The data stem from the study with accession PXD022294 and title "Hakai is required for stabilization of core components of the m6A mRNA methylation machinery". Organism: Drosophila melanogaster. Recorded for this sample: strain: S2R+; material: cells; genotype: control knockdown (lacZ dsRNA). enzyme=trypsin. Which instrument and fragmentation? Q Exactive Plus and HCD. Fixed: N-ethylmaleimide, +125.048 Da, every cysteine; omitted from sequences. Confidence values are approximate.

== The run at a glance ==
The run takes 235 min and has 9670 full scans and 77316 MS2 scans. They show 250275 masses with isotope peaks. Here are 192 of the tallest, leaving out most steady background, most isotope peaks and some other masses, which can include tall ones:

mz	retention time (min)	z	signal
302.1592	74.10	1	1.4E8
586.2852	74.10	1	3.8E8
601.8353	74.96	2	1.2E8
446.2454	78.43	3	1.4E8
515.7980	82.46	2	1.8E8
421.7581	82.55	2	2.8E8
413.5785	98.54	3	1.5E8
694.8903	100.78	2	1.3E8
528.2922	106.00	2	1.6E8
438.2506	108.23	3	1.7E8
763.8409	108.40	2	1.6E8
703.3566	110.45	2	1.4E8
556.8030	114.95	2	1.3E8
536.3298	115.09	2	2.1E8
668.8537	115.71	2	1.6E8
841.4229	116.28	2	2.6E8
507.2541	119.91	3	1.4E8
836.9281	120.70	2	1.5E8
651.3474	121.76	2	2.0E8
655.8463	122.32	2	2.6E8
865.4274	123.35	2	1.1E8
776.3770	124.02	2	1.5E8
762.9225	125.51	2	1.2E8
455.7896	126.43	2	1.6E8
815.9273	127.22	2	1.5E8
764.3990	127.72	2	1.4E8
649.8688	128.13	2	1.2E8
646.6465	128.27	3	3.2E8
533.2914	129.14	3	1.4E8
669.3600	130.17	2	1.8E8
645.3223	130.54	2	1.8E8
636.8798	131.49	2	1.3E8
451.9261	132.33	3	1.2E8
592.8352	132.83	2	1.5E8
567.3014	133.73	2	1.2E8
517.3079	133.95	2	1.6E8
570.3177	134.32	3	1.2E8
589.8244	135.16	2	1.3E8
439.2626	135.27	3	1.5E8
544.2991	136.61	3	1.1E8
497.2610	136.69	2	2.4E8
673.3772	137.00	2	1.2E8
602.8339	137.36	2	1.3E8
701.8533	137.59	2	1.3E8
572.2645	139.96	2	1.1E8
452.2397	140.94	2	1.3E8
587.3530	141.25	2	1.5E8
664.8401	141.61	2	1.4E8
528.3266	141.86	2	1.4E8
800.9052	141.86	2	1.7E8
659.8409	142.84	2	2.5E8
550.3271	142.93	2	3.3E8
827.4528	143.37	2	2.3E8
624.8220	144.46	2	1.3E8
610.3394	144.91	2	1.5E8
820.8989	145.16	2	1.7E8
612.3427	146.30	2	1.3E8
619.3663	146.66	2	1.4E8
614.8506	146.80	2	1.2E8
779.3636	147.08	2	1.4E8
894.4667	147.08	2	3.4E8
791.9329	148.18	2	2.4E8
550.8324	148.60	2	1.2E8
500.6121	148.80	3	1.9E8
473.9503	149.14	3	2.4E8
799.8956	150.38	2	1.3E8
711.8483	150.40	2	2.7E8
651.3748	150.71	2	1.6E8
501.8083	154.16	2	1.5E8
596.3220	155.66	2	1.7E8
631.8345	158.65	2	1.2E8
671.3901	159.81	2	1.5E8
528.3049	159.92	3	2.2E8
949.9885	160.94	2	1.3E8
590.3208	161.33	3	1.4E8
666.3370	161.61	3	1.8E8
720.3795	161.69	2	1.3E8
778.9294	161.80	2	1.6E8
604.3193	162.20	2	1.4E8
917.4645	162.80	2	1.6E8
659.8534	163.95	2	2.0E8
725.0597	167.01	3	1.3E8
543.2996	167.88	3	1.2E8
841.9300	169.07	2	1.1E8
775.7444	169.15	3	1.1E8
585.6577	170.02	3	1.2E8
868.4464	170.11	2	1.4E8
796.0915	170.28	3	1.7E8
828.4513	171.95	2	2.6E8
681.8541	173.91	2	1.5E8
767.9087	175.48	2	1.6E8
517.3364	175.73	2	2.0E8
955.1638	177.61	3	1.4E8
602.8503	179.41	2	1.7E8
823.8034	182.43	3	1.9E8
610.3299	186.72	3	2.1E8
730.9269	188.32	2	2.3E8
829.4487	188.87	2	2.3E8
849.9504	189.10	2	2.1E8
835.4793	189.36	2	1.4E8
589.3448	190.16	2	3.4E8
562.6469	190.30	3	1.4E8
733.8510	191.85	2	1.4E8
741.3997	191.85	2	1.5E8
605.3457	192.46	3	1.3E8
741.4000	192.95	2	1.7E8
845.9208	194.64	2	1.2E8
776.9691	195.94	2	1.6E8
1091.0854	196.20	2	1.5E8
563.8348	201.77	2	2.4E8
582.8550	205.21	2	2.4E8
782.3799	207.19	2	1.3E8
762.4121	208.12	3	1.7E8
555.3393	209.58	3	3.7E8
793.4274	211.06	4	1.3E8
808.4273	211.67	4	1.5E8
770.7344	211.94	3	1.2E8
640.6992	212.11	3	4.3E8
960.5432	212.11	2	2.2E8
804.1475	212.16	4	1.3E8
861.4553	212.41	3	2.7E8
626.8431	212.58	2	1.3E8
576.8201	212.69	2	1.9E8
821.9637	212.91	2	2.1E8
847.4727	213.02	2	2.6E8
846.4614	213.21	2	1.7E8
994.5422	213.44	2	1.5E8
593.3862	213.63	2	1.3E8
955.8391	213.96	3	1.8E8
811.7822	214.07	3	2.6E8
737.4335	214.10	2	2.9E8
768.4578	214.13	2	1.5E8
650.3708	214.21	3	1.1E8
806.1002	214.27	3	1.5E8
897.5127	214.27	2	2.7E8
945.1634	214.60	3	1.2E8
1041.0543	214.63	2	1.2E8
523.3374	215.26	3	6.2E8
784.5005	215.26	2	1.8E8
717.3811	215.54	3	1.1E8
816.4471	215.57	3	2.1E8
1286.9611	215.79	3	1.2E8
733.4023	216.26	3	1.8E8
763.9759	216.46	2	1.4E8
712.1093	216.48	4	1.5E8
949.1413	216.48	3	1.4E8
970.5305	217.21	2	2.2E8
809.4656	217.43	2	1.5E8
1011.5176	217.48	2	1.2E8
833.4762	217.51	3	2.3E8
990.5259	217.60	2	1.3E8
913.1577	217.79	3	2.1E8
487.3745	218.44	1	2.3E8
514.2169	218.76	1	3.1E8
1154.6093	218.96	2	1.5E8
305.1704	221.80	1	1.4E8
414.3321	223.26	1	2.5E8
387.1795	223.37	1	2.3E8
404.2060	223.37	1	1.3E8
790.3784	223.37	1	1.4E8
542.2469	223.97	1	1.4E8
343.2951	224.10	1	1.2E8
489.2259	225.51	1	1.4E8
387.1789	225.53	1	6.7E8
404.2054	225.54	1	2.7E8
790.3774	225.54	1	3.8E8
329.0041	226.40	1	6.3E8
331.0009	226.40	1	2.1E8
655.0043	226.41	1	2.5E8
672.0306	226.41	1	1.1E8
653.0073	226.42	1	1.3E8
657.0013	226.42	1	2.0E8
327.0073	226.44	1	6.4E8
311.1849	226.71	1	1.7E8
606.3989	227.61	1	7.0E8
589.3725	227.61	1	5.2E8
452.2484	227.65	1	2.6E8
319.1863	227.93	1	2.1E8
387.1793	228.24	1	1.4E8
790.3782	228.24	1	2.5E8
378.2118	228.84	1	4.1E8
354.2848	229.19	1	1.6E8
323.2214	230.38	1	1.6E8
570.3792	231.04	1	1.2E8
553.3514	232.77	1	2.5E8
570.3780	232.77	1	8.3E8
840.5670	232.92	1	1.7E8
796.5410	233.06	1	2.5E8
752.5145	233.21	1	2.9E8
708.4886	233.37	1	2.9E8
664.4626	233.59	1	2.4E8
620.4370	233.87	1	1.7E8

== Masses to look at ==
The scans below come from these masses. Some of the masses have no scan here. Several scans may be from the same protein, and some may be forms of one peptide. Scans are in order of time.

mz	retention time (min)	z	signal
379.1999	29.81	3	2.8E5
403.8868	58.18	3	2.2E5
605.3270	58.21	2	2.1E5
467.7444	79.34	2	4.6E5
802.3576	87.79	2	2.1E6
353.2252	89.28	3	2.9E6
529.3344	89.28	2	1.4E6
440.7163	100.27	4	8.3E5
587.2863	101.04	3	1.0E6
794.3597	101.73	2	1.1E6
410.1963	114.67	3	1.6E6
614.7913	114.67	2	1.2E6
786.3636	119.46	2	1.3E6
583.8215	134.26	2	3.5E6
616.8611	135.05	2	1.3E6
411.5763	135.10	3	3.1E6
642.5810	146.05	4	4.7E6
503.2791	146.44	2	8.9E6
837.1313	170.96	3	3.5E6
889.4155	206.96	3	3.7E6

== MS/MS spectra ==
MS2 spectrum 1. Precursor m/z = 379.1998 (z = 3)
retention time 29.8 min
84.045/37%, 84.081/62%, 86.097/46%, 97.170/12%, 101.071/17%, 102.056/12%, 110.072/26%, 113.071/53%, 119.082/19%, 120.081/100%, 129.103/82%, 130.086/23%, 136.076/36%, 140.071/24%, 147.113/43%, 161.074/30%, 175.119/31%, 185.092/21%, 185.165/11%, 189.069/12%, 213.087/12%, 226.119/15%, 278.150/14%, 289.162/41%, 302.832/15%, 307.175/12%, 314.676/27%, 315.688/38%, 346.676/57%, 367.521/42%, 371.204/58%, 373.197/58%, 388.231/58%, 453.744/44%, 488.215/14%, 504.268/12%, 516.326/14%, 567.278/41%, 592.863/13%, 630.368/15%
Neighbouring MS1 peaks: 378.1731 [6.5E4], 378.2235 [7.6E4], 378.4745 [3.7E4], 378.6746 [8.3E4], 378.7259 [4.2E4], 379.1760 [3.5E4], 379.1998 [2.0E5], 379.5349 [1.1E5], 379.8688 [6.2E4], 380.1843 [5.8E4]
Candidate: QTFENKVNR
P(correct): 0.99
Source protein: DNA-directed RNA polymerase II subunit RPB1 (Polr2A, P04052)
Fragment ions: 84.05 E-H2O immonium | 84.08 K-NH3 immonium | 101.07 a1 | 102.06 E immonium | 120.08 F immonium | 175.12 y1 | 213.09 b2-NH3 | 289.16 y2 | 302.83 y7+++ | 307.18 y5-NH3++ | 315.69 y5++ | 371.20 y3-NH3 | 373.20 precursor-H2O+++ | 388.23 y3 | 453.74 y7++ | 488.22 b4-H2O | 504.27 y8++ | 516.33 y4 | 630.37 y5

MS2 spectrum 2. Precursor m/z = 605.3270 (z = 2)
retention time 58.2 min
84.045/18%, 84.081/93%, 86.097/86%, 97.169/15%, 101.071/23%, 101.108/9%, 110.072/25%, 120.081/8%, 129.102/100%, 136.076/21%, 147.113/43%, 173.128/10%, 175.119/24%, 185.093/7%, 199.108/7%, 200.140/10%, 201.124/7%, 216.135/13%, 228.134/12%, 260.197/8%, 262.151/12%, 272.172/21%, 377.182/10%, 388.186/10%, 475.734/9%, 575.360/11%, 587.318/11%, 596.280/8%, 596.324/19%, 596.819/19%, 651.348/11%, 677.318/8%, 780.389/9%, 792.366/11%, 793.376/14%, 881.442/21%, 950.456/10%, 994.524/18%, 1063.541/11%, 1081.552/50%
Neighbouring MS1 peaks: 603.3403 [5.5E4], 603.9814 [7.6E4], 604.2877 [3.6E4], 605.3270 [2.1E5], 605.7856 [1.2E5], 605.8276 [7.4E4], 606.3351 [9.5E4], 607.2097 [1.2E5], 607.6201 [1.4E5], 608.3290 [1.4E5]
Candidate: KSLTEYNNLK
P(correct): 0.99
Source protein: DNA-directed RNA polymerase II subunit RPB1 (Polr2A, P04052)
Fragment ions: 84.05 E-H2O immonium | 84.08 K-NH3 immonium | 86.10 L/I immonium | 101.11 a1 | 129.10 y1-H2O | 136.08 Y immonium | 147.11 y1 | 173.13 internal-SL-CO | 199.11 b2-NH3 | 200.14 internal-NL-CO | 201.12 internal-SL | 216.14 b2 | 228.13 internal-NL | 260.20 y2 | 475.73 b8++ | 596.32 precursor-H2O++ | 596.82 precursor-NH3++ | 651.35 y5 | 780.39 y6 | 881.44 y7 | 950.46 b8 | 994.52 y8 | 1063.54 b9 | 1081.55 y9

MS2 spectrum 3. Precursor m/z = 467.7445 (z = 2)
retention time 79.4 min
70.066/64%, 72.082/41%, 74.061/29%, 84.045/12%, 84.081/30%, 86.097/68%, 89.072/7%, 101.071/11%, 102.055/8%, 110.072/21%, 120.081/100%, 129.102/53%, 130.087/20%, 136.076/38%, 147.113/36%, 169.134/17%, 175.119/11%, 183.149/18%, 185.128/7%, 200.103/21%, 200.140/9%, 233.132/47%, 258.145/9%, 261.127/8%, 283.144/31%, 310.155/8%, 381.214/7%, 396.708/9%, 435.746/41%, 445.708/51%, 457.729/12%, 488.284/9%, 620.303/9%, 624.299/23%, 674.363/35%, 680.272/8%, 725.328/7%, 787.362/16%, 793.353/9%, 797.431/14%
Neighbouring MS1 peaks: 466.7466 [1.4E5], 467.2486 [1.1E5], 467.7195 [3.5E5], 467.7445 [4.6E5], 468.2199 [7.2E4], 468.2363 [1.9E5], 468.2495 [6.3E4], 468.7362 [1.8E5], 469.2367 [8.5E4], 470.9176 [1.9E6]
Candidate: M[Oxidation]IWNVQK
P(correct): 0.99
Source protein: DNA-directed RNA polymerase II subunit RPB1 (Polr2A, P04052)
Fragment ions: 72.08 V immonium | 84.05 Q-NH3 immonium | 84.08 K-NH3 immonium | 86.10 L/I immonium | 101.07 Q immonium | 129.10 y1-H2O | 130.09 y1-NH3 | 147.11 y1 | 233.13 a2 | 258.15 y2-NH3 | 261.13 b2 | 435.75 precursor-CH4SO++ | 488.28 y4 | 674.36 y5

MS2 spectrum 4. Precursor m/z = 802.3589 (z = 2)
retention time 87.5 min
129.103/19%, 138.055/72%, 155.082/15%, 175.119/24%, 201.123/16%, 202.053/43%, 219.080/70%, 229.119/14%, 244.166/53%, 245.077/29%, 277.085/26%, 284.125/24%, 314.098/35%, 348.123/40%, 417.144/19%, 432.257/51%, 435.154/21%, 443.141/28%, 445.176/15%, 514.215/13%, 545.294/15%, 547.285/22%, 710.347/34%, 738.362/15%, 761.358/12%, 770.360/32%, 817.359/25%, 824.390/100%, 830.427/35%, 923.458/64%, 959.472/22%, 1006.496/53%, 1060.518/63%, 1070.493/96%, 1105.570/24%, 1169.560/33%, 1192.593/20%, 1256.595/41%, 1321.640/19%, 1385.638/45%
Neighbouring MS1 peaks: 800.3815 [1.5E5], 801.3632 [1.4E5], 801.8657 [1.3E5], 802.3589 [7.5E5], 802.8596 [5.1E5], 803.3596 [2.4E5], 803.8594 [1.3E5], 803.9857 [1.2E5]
Candidate: AM[Oxidation]ESVM[Oxidation]VNYDGTVR
P(correct): 0.99
Source protein: DNA-directed RNA polymerase II subunit RPB1 (Polr2A, P04052)
Fragment ions: 155.08 b2-CH4SO | 175.12 y1 | 201.12 internal-TV | 219.08 b2 | 277.09 internal-M[Oxidation]E | 284.13 b3-CH4SO | 348.12 b3 | 417.14 b4-H2O | 432.26 y4 | 435.15 b4 | 547.29 y5 | 710.35 y6 | 770.36 precursor-CH4SO++ | 824.39 y7 | 923.46 y8 | 1006.50 y9-CH4SO | 1070.49 y9 | 1105.57 y10-CH4SO | 1169.56 y10 | 1192.59 y11-CH4SO | 1256.60 y11 | 1321.64 y12-CH4SO | 1385.64 y12

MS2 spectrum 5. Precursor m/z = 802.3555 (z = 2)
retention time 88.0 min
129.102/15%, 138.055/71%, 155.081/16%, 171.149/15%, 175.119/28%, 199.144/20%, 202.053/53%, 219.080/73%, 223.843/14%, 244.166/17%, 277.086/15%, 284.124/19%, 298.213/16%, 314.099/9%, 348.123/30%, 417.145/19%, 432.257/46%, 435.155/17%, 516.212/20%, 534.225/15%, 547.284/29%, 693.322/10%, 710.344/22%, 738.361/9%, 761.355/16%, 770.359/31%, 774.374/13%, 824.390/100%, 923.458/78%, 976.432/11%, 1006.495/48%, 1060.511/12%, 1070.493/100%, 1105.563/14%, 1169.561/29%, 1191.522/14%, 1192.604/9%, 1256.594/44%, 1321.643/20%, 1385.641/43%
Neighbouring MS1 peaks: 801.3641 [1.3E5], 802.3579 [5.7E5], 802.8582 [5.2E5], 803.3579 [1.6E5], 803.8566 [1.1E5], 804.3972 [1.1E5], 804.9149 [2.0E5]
The same precursor as scan 4 and at about the same time. The peaks in common include that scan's y5, y6, y7, y8, y9, y10, y11 and y12.
Candidate: AM[Oxidation]ESVM[Oxidation]VNYDGTVR
P(correct): 0.99
Source protein: DNA-directed RNA polymerase II subunit RPB1 (Polr2A, P04052)
Fragment ions: 155.08 b2-CH4SO | 175.12 y1 | 219.08 b2 | 277.09 internal-M[Oxidation]E | 284.12 b3-CH4SO | 348.12 b3 | 417.15 b4-H2O | 432.26 y4 | 435.16 b4 | 516.21 b5-H2O | 534.23 b5 | 547.28 y5 | 693.32 y12++ | 710.34 y6 | 770.36 precursor-CH4SO++ | 824.39 y7 | 923.46 y8 | 1006.50 y9-CH4SO | 1070.49 y9 | 1105.56 y10-CH4SO | 1169.56 y10 | 1192.60 y11-CH4SO | 1256.59 y11 | 1321.64 y12-CH4SO | 1385.64 y12

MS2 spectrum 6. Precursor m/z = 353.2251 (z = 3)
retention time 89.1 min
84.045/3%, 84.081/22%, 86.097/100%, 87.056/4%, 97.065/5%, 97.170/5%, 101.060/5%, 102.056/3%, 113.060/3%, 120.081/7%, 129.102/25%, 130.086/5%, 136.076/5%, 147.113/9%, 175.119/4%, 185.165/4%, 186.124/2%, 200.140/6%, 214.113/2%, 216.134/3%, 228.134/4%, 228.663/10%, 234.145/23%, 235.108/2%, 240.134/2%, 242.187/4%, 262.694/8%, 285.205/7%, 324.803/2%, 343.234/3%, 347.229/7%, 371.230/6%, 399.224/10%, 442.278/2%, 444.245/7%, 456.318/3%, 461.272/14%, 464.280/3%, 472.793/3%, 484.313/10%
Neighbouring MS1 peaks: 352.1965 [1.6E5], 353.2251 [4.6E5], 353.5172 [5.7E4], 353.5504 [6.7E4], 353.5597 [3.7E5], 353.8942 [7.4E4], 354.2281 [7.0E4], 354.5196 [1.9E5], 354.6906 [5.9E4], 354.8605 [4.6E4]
Candidate: LKEIINISK
P(correct): 0.99
Source protein: DNA-directed RNA polymerase II subunit RPB1 (Polr2A, P04052)
Fragment ions: 84.05 E-H2O immonium | 84.08 K-NH3 immonium | 86.10 L/I immonium | 87.06 N immonium | 102.06 E immonium | 129.10 y1-H2O | 130.09 y1-NH3 | 147.11 y1 | 200.14 internal-IN-CO | 216.13 y2-H2O | 228.13 internal-IN | 234.15 y2 | 242.19 b2 | 343.23 a3 | 347.23 y3 | 371.23 b3 | 444.25 y4-NH3 | 456.32 a4 | 461.27 y4 | 464.28 y8-NH3++ | 472.79 y8++ | 484.31 b4

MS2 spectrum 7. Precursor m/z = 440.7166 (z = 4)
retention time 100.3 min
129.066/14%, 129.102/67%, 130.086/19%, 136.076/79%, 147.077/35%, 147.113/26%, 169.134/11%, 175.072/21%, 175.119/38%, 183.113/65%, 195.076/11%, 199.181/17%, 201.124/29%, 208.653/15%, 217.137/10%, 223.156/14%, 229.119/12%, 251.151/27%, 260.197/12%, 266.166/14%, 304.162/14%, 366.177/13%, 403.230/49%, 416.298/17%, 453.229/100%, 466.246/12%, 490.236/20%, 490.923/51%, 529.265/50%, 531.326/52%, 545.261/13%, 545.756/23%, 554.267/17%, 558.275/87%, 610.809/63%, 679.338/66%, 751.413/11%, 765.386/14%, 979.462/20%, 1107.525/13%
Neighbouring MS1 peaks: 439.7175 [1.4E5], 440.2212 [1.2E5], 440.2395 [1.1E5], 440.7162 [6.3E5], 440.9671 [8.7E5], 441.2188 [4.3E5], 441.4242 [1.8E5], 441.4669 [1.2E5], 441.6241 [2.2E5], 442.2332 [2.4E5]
Candidate: SSDLHLQCGYKVER
P(correct): 0.99
Source protein: DNA-directed RNA polymerase II subunit RPB1 (Polr2A, P04052)
Fragment ions: 136.08 Y immonium | 147.08 a2 | 175.07 b2 | 175.12 y1 | 201.12 internal-DL-CO | 223.16 internal-LH-CO | 229.12 internal-DL | 251.15 internal-LH | 266.17 y4++ | 304.16 y2 | 366.18 internal-DLH | 403.23 y3 | 453.23 y10+++ | 490.24 y7++ | 490.92 y11+++ | 529.27 y12+++ | 531.33 y4 | 545.26 y8-H2O++ | 545.76 y8-NH3++ | 554.27 y8++ | 558.28 y13+++ | 610.81 y9++ | 679.34 y10++ | 751.41 y6 | 979.46 y7 | 1107.53 y8

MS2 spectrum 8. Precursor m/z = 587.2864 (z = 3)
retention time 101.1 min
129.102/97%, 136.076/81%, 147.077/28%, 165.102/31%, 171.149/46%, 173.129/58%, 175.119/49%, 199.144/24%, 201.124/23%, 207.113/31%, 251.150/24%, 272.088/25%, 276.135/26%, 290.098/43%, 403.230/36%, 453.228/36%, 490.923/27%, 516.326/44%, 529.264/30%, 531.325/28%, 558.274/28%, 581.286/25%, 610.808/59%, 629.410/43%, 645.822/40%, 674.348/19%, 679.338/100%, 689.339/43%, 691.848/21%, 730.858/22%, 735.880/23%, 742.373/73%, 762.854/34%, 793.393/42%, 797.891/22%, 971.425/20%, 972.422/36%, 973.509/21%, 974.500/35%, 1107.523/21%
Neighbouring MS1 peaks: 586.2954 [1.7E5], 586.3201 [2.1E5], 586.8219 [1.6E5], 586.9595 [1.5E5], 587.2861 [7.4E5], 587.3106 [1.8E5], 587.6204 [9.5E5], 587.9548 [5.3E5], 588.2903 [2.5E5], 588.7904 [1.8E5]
Same neutral mass as scan 7, in a different charge state. Shared peaks include scan 7's y3, y4, y8, y9++, y10++, y11+++, y12+++ and y13+++.
Candidate: SSDLHLQCGYKVER
P(correct): 0.99
Source protein: DNA-directed RNA polymerase II subunit RPB1 (Polr2A, P04052)
Fragment ions: 136.08 Y immonium | 147.08 a2 | 175.12 y1 | 272.09 b3-H2O | 290.10 b3 | 403.23 y3 | 490.92 y11+++ | 529.26 y12+++ | 531.33 y4 | 558.27 y13+++ | 581.29 precursor-H2O+++ | 610.81 y9++ | 679.34 y10++ | 735.88 y11++ | 793.39 y12++ | 1107.52 y8

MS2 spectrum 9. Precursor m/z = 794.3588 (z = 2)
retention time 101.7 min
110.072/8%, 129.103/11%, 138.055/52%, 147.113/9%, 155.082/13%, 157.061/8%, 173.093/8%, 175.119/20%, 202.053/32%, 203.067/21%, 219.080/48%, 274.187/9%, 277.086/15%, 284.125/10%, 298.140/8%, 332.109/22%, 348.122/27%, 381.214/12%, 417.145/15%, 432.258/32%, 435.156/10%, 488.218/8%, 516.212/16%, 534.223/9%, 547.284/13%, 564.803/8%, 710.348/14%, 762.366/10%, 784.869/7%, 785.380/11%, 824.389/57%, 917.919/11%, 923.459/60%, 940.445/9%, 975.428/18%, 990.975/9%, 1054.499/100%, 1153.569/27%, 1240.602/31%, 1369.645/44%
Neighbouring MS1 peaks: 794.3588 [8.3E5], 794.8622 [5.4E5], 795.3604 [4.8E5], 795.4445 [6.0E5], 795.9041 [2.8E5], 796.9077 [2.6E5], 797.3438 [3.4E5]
Against scan 5, the neutral mass is about 15.99 Da lighter. Recurring here: scan 5's b4, b5, y1, y4, y5, y6, y7 and y8. Shifted by that mass: that scan's y9 to 1054.50, y10 to 1153.57, y11 to 1240.60, y12 to 1369.65.
Candidate: AM[Oxidation]ESVMVNYDGTVR
P(correct): 0.99
Source protein: DNA-directed RNA polymerase II subunit RPB1 (Polr2A, P04052)
Fragment ions: 155.08 b2-CH4SO | 175.12 y1 | 219.08 b2 | 274.19 y2 | 277.09 internal-M[Oxidation]E | 284.13 b3-CH4SO | 348.12 b3 | 417.15 b4-H2O | 432.26 y4 | 435.16 b4 | 516.21 b5-H2O | 534.22 b5 | 547.28 y5 | 710.35 y6 | 762.37 precursor-CH4SO++ | 824.39 y7 | 923.46 y8 | 1054.50 y9 | 1153.57 y10 | 1240.60 y11 | 1369.65 y12

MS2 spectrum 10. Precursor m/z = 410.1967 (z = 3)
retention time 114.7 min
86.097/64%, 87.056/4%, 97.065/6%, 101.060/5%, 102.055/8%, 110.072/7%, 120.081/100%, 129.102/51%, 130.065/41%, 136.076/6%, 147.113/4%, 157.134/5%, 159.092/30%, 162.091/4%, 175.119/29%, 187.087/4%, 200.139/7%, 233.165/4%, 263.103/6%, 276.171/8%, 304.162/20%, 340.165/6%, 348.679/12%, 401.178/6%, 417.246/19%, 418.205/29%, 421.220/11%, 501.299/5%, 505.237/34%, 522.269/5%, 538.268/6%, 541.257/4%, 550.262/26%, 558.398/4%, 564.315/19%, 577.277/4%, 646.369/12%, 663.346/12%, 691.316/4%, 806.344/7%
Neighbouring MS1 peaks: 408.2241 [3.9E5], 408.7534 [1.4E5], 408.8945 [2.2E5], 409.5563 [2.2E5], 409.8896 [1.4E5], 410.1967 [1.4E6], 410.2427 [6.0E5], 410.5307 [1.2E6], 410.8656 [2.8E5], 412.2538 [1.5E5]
Candidate: FKFDWSNER
P(correct): 0.99
Source protein: DNA-directed RNA polymerase II subunit RPB1 (Polr2A, P04052)
Fragment ions: 87.06 N immonium | 102.06 E immonium | 120.08 F immonium | 159.09 W immonium | 175.12 y1 | 263.10 internal-FD | 276.17 b2 | 304.16 y2 | 401.18 y3-NH3 | 418.21 y3 | 505.24 y4 | 538.27 b4 | 541.26 y8++ | 577.28 internal-KFDW | 691.32 y5 | 806.34 y6
Another precursor seems to contribute: RTYELFLER (3+, m/z 409.56): 417.25 y3 | 421.22 b3 | 550.26 b4 | 564.32 y4 | 663.35 b5

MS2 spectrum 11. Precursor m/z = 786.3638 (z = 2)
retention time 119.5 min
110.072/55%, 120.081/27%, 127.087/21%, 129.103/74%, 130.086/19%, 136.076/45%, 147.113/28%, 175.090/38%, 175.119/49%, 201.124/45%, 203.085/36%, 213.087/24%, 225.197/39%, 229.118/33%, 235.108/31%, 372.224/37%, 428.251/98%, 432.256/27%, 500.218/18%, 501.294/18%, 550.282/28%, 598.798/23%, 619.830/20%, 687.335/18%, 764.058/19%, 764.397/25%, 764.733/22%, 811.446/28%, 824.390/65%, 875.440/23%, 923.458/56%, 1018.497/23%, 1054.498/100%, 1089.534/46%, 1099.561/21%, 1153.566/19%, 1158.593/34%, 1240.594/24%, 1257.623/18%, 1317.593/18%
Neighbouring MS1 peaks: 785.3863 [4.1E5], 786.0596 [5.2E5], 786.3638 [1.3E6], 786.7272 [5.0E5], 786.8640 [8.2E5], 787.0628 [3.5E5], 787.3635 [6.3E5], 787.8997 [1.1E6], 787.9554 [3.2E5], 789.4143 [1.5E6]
Relative to scan 9, this peptide measures about 15.99 Da lighter. Recurring here: that scan's y1, y4, y7, y8, y9, y10 and y11. Moved by the same mass: that scan's b2 to 203.09.
Candidate: AMESVMVNYDGTVR
P(correct): 0.99
Source protein: DNA-directed RNA polymerase II subunit RPB1 (Polr2A, P04052)
Fragment ions: 136.08 Y immonium | 175.09 a2 | 175.12 y1 | 203.09 b2 | 432.26 y4 | 500.22 b5-H2O | 824.39 y7 | 923.46 y8 | 1054.50 y9 | 1153.57 y10 | 1240.59 y11

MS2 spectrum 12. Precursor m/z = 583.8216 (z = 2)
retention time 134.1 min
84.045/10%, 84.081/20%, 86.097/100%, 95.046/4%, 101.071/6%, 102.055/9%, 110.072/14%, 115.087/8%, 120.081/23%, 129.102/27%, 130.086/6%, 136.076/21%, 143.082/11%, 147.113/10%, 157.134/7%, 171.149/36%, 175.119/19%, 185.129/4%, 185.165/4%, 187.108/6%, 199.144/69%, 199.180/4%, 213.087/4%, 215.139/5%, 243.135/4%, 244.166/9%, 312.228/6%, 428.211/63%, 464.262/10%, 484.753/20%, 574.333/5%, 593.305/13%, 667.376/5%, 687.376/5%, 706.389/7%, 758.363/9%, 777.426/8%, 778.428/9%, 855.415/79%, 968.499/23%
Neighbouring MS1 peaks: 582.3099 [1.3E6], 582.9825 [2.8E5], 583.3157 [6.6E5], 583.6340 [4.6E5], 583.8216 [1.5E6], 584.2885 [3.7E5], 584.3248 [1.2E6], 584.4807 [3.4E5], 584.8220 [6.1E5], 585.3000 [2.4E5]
Candidate: VVLPCNLQR
P(correct): 0.99
Source protein: DNA-directed RNA polymerase II subunit RPB1 (Polr2A, P04052)
Fragment ions: 84.05 Q-NH3 immonium | 86.10 L/I immonium | 101.07 Q immonium | 171.15 a2 | 175.12 y1 | 199.14 b2 | 312.23 b3 | 428.21 y6++ | 484.75 y7++ | 758.36 y5 | 855.42 y6 | 968.50 y7

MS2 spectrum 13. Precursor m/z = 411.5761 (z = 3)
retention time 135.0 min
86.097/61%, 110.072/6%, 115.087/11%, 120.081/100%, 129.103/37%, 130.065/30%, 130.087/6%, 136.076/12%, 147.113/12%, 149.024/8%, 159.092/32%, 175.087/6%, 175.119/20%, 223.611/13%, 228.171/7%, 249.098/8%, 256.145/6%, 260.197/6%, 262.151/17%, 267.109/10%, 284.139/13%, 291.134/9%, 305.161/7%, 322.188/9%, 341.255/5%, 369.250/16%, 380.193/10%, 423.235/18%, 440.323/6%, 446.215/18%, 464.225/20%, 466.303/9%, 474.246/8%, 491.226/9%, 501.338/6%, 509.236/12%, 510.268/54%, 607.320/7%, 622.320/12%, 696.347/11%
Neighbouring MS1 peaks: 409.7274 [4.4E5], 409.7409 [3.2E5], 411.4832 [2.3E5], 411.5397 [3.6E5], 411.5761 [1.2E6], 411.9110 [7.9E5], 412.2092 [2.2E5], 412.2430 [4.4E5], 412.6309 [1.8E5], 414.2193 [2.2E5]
Candidate: VKVLPWSTFR
P(correct): 0.98
Source protein: DNA-directed RNA polymerase II subunit RPB1 (Polr2A, P04052)
Fragment ions: 86.10 L/I immonium | 120.08 F immonium | 159.09 W immonium | 175.12 y1 | 228.17 b2 | 256.15 internal-PW-CO | 284.14 internal-PW | 305.16 y2-NH3 | 322.19 y2 | 341.26 internal-KVL | 423.24 y3 | 440.32 b4 | 510.27 y4 | 696.35 y5

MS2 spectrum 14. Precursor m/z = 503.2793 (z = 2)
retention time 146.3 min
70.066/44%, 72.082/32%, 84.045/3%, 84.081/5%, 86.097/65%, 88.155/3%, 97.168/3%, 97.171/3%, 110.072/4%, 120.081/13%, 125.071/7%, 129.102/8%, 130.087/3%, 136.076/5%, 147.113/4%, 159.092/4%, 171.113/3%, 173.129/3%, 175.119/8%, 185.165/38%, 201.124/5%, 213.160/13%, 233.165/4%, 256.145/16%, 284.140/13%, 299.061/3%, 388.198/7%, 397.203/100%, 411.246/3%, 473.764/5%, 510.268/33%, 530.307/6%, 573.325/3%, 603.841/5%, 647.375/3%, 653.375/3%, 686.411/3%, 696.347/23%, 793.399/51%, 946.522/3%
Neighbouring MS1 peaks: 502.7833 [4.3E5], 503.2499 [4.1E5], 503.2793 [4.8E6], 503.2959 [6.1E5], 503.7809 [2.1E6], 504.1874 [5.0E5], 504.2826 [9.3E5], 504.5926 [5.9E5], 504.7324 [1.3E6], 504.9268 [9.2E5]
Relative to scan 13, the neutral mass is about 227.16 Da lighter. Shared peaks include scan 13's y1, y4 and y5. Moved by the same mass: scan 13's b4 to 213.16 (b2 here).
Candidate: VLPWSTFR
P(correct): 0.98
Source protein: DNA-directed RNA polymerase II subunit RPB1 (Polr2A, P04052)
Fragment ions: 70.07 P immonium | 72.08 V immonium | 86.10 L/I immonium | 120.08 F immonium | 159.09 W immonium | 175.12 y1 | 185.17 a2 | 213.16 b2 | 256.15 internal-PW-CO | 284.14 internal-PW | 388.20 y6-H2O++ | 397.20 y6++ | 510.27 y4 | 696.35 y5 | 793.40 y6

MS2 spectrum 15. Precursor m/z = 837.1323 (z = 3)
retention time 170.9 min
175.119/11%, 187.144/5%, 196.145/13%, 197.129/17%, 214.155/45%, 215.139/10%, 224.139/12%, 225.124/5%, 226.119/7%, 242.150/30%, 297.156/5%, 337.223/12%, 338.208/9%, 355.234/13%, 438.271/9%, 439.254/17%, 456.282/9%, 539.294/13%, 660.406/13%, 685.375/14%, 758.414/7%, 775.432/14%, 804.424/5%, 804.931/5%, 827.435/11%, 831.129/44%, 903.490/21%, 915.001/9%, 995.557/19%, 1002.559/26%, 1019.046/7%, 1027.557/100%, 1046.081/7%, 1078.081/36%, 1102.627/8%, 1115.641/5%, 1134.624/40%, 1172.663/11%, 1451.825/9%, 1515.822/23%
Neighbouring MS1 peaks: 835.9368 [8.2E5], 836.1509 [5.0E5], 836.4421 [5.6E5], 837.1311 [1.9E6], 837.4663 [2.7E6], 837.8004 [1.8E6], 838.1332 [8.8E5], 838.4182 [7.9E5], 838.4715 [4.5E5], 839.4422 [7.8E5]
Candidate: QIITPQANKPVM[Oxidation]GIVQDTLTAVR
P(correct): 0.99
Source protein: DNA-directed RNA polymerase II subunit RPB1 (Polr2A, P04052)
Fragment ions: 175.12 y1 | 187.14 internal-IT-CO | 197.13 internal-PV | 214.16 a2 | 215.14 internal-IT | 224.14 b2-H2O | 225.12 b2-NH3 | 226.12 internal-PQ | 242.15 b2 | 297.16 internal-PQA | 337.22 b3-H2O | 338.21 b3-NH3 | 355.23 b3 | 438.27 b4-H2O | 439.25 b4-NH3 | 456.28 b4 | 539.29 internal-PQANK | 660.41 y6 | 758.41 y14++ | 775.43 y7 | 831.13 precursor-H2O+++ | 903.49 y8 | 915.00 y17++ | 995.56 y19-CH4SO++ | 1002.56 y9 | 1019.05 y19-NH3++ | 1027.56 y19++ | 1046.08 y20-CH4SO++ | 1078.08 y20++ | 1102.63 y21-CH4SO++ | 1115.64 y10 | 1134.62 y21++ | 1172.66 y11 | 1451.83 y14-CH4SO | 1515.82 y14

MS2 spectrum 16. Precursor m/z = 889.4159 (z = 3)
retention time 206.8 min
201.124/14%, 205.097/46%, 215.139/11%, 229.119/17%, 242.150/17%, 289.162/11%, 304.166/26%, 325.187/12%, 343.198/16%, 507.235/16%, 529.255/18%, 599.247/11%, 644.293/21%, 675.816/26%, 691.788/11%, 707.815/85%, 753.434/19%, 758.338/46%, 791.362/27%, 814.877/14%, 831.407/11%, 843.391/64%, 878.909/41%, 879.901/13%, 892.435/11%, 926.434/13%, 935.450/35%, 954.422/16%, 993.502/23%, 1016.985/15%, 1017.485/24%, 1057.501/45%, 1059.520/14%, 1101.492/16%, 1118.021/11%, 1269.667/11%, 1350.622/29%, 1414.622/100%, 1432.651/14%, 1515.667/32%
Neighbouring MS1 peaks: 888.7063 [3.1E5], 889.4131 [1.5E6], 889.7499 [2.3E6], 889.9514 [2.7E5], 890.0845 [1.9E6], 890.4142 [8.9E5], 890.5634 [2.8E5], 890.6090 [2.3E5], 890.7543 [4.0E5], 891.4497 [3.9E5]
Candidate: GFVENSYLAGLTPSEFYFHAM[Oxidation]GGR
P(correct): 0.99
Source protein: DNA-directed RNA polymerase II subunit RPB1 (Polr2A, P04052)
Fragment ions: 201.12 internal-VE-CO | 205.10 b2 | 215.14 internal-LT | 229.12 internal-VE | 242.15 internal-LAG | 289.16 y3 | 304.17 b3 | 343.20 internal-AGLT | 507.24 y5 | 644.29 y6 | 675.82 y12-CH4SO++ | 707.82 y12++ | 758.34 y13++ | 791.36 y7 | 814.88 y14++ | 843.39 y15++ | 878.91 y16++ | 935.45 y17++ | 954.42 y8 | 1016.99 y18++ | 1017.49 y18++ isotope | 1101.49 y9 | 1350.62 y12-CH4SO | 1414.62 y12 | 1515.67 y13

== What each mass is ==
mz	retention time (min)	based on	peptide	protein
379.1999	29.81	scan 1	QTFENKVNR	Polr2A
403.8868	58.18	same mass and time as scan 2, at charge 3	KSLTEYNNLK	Polr2A
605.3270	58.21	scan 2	KSLTEYNNLK	Polr2A
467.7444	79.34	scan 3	M[Oxidation]IWNVQK	Polr2A
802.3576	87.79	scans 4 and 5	AM[Oxidation]ESVM[Oxidation]VNYDGTVR	Polr2A
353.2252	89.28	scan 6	LKEIINISK	Polr2A
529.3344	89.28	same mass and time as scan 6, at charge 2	LKEIINISK	Polr2A
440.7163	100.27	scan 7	SSDLHLQCGYKVER	Polr2A
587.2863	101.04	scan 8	SSDLHLQCGYKVER	Polr2A
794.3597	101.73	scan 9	AM[Oxidation]ESVMVNYDGTVR	Polr2A
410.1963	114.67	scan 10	FKFDWSNER	Polr2A
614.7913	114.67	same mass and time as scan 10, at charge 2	FKFDWSNER	Polr2A
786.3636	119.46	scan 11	AMESVMVNYDGTVR	Polr2A
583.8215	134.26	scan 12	VVLPCNLQR	Polr2A
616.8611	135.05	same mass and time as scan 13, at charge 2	VKVLPWSTFR	Polr2A
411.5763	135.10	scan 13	VKVLPWSTFR	Polr2A
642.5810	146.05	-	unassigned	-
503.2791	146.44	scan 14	VLPWSTFR	Polr2A
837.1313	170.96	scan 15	QIITPQANKPVM[Oxidation]GIVQDTLTAVR	Polr2A
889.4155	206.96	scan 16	GFVENSYLAGLTPSEFYFHAM[Oxidation]GGR	Polr2A

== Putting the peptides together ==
- Scans 1, 2, 3, 4, 5, 6, 7, 8, 9, 10, 11, 12, 13, 14, 15 and 16: 12 peptides of DNA-directed RNA polymerase II subunit RPB1 (Polr2A, P04052). These scans cover residues 427-440, 466-475, 516-538, 727-735, 750-759, 813-836, 859-872, 912-920, 969-984 and 1116-1124 of its 1887 residues.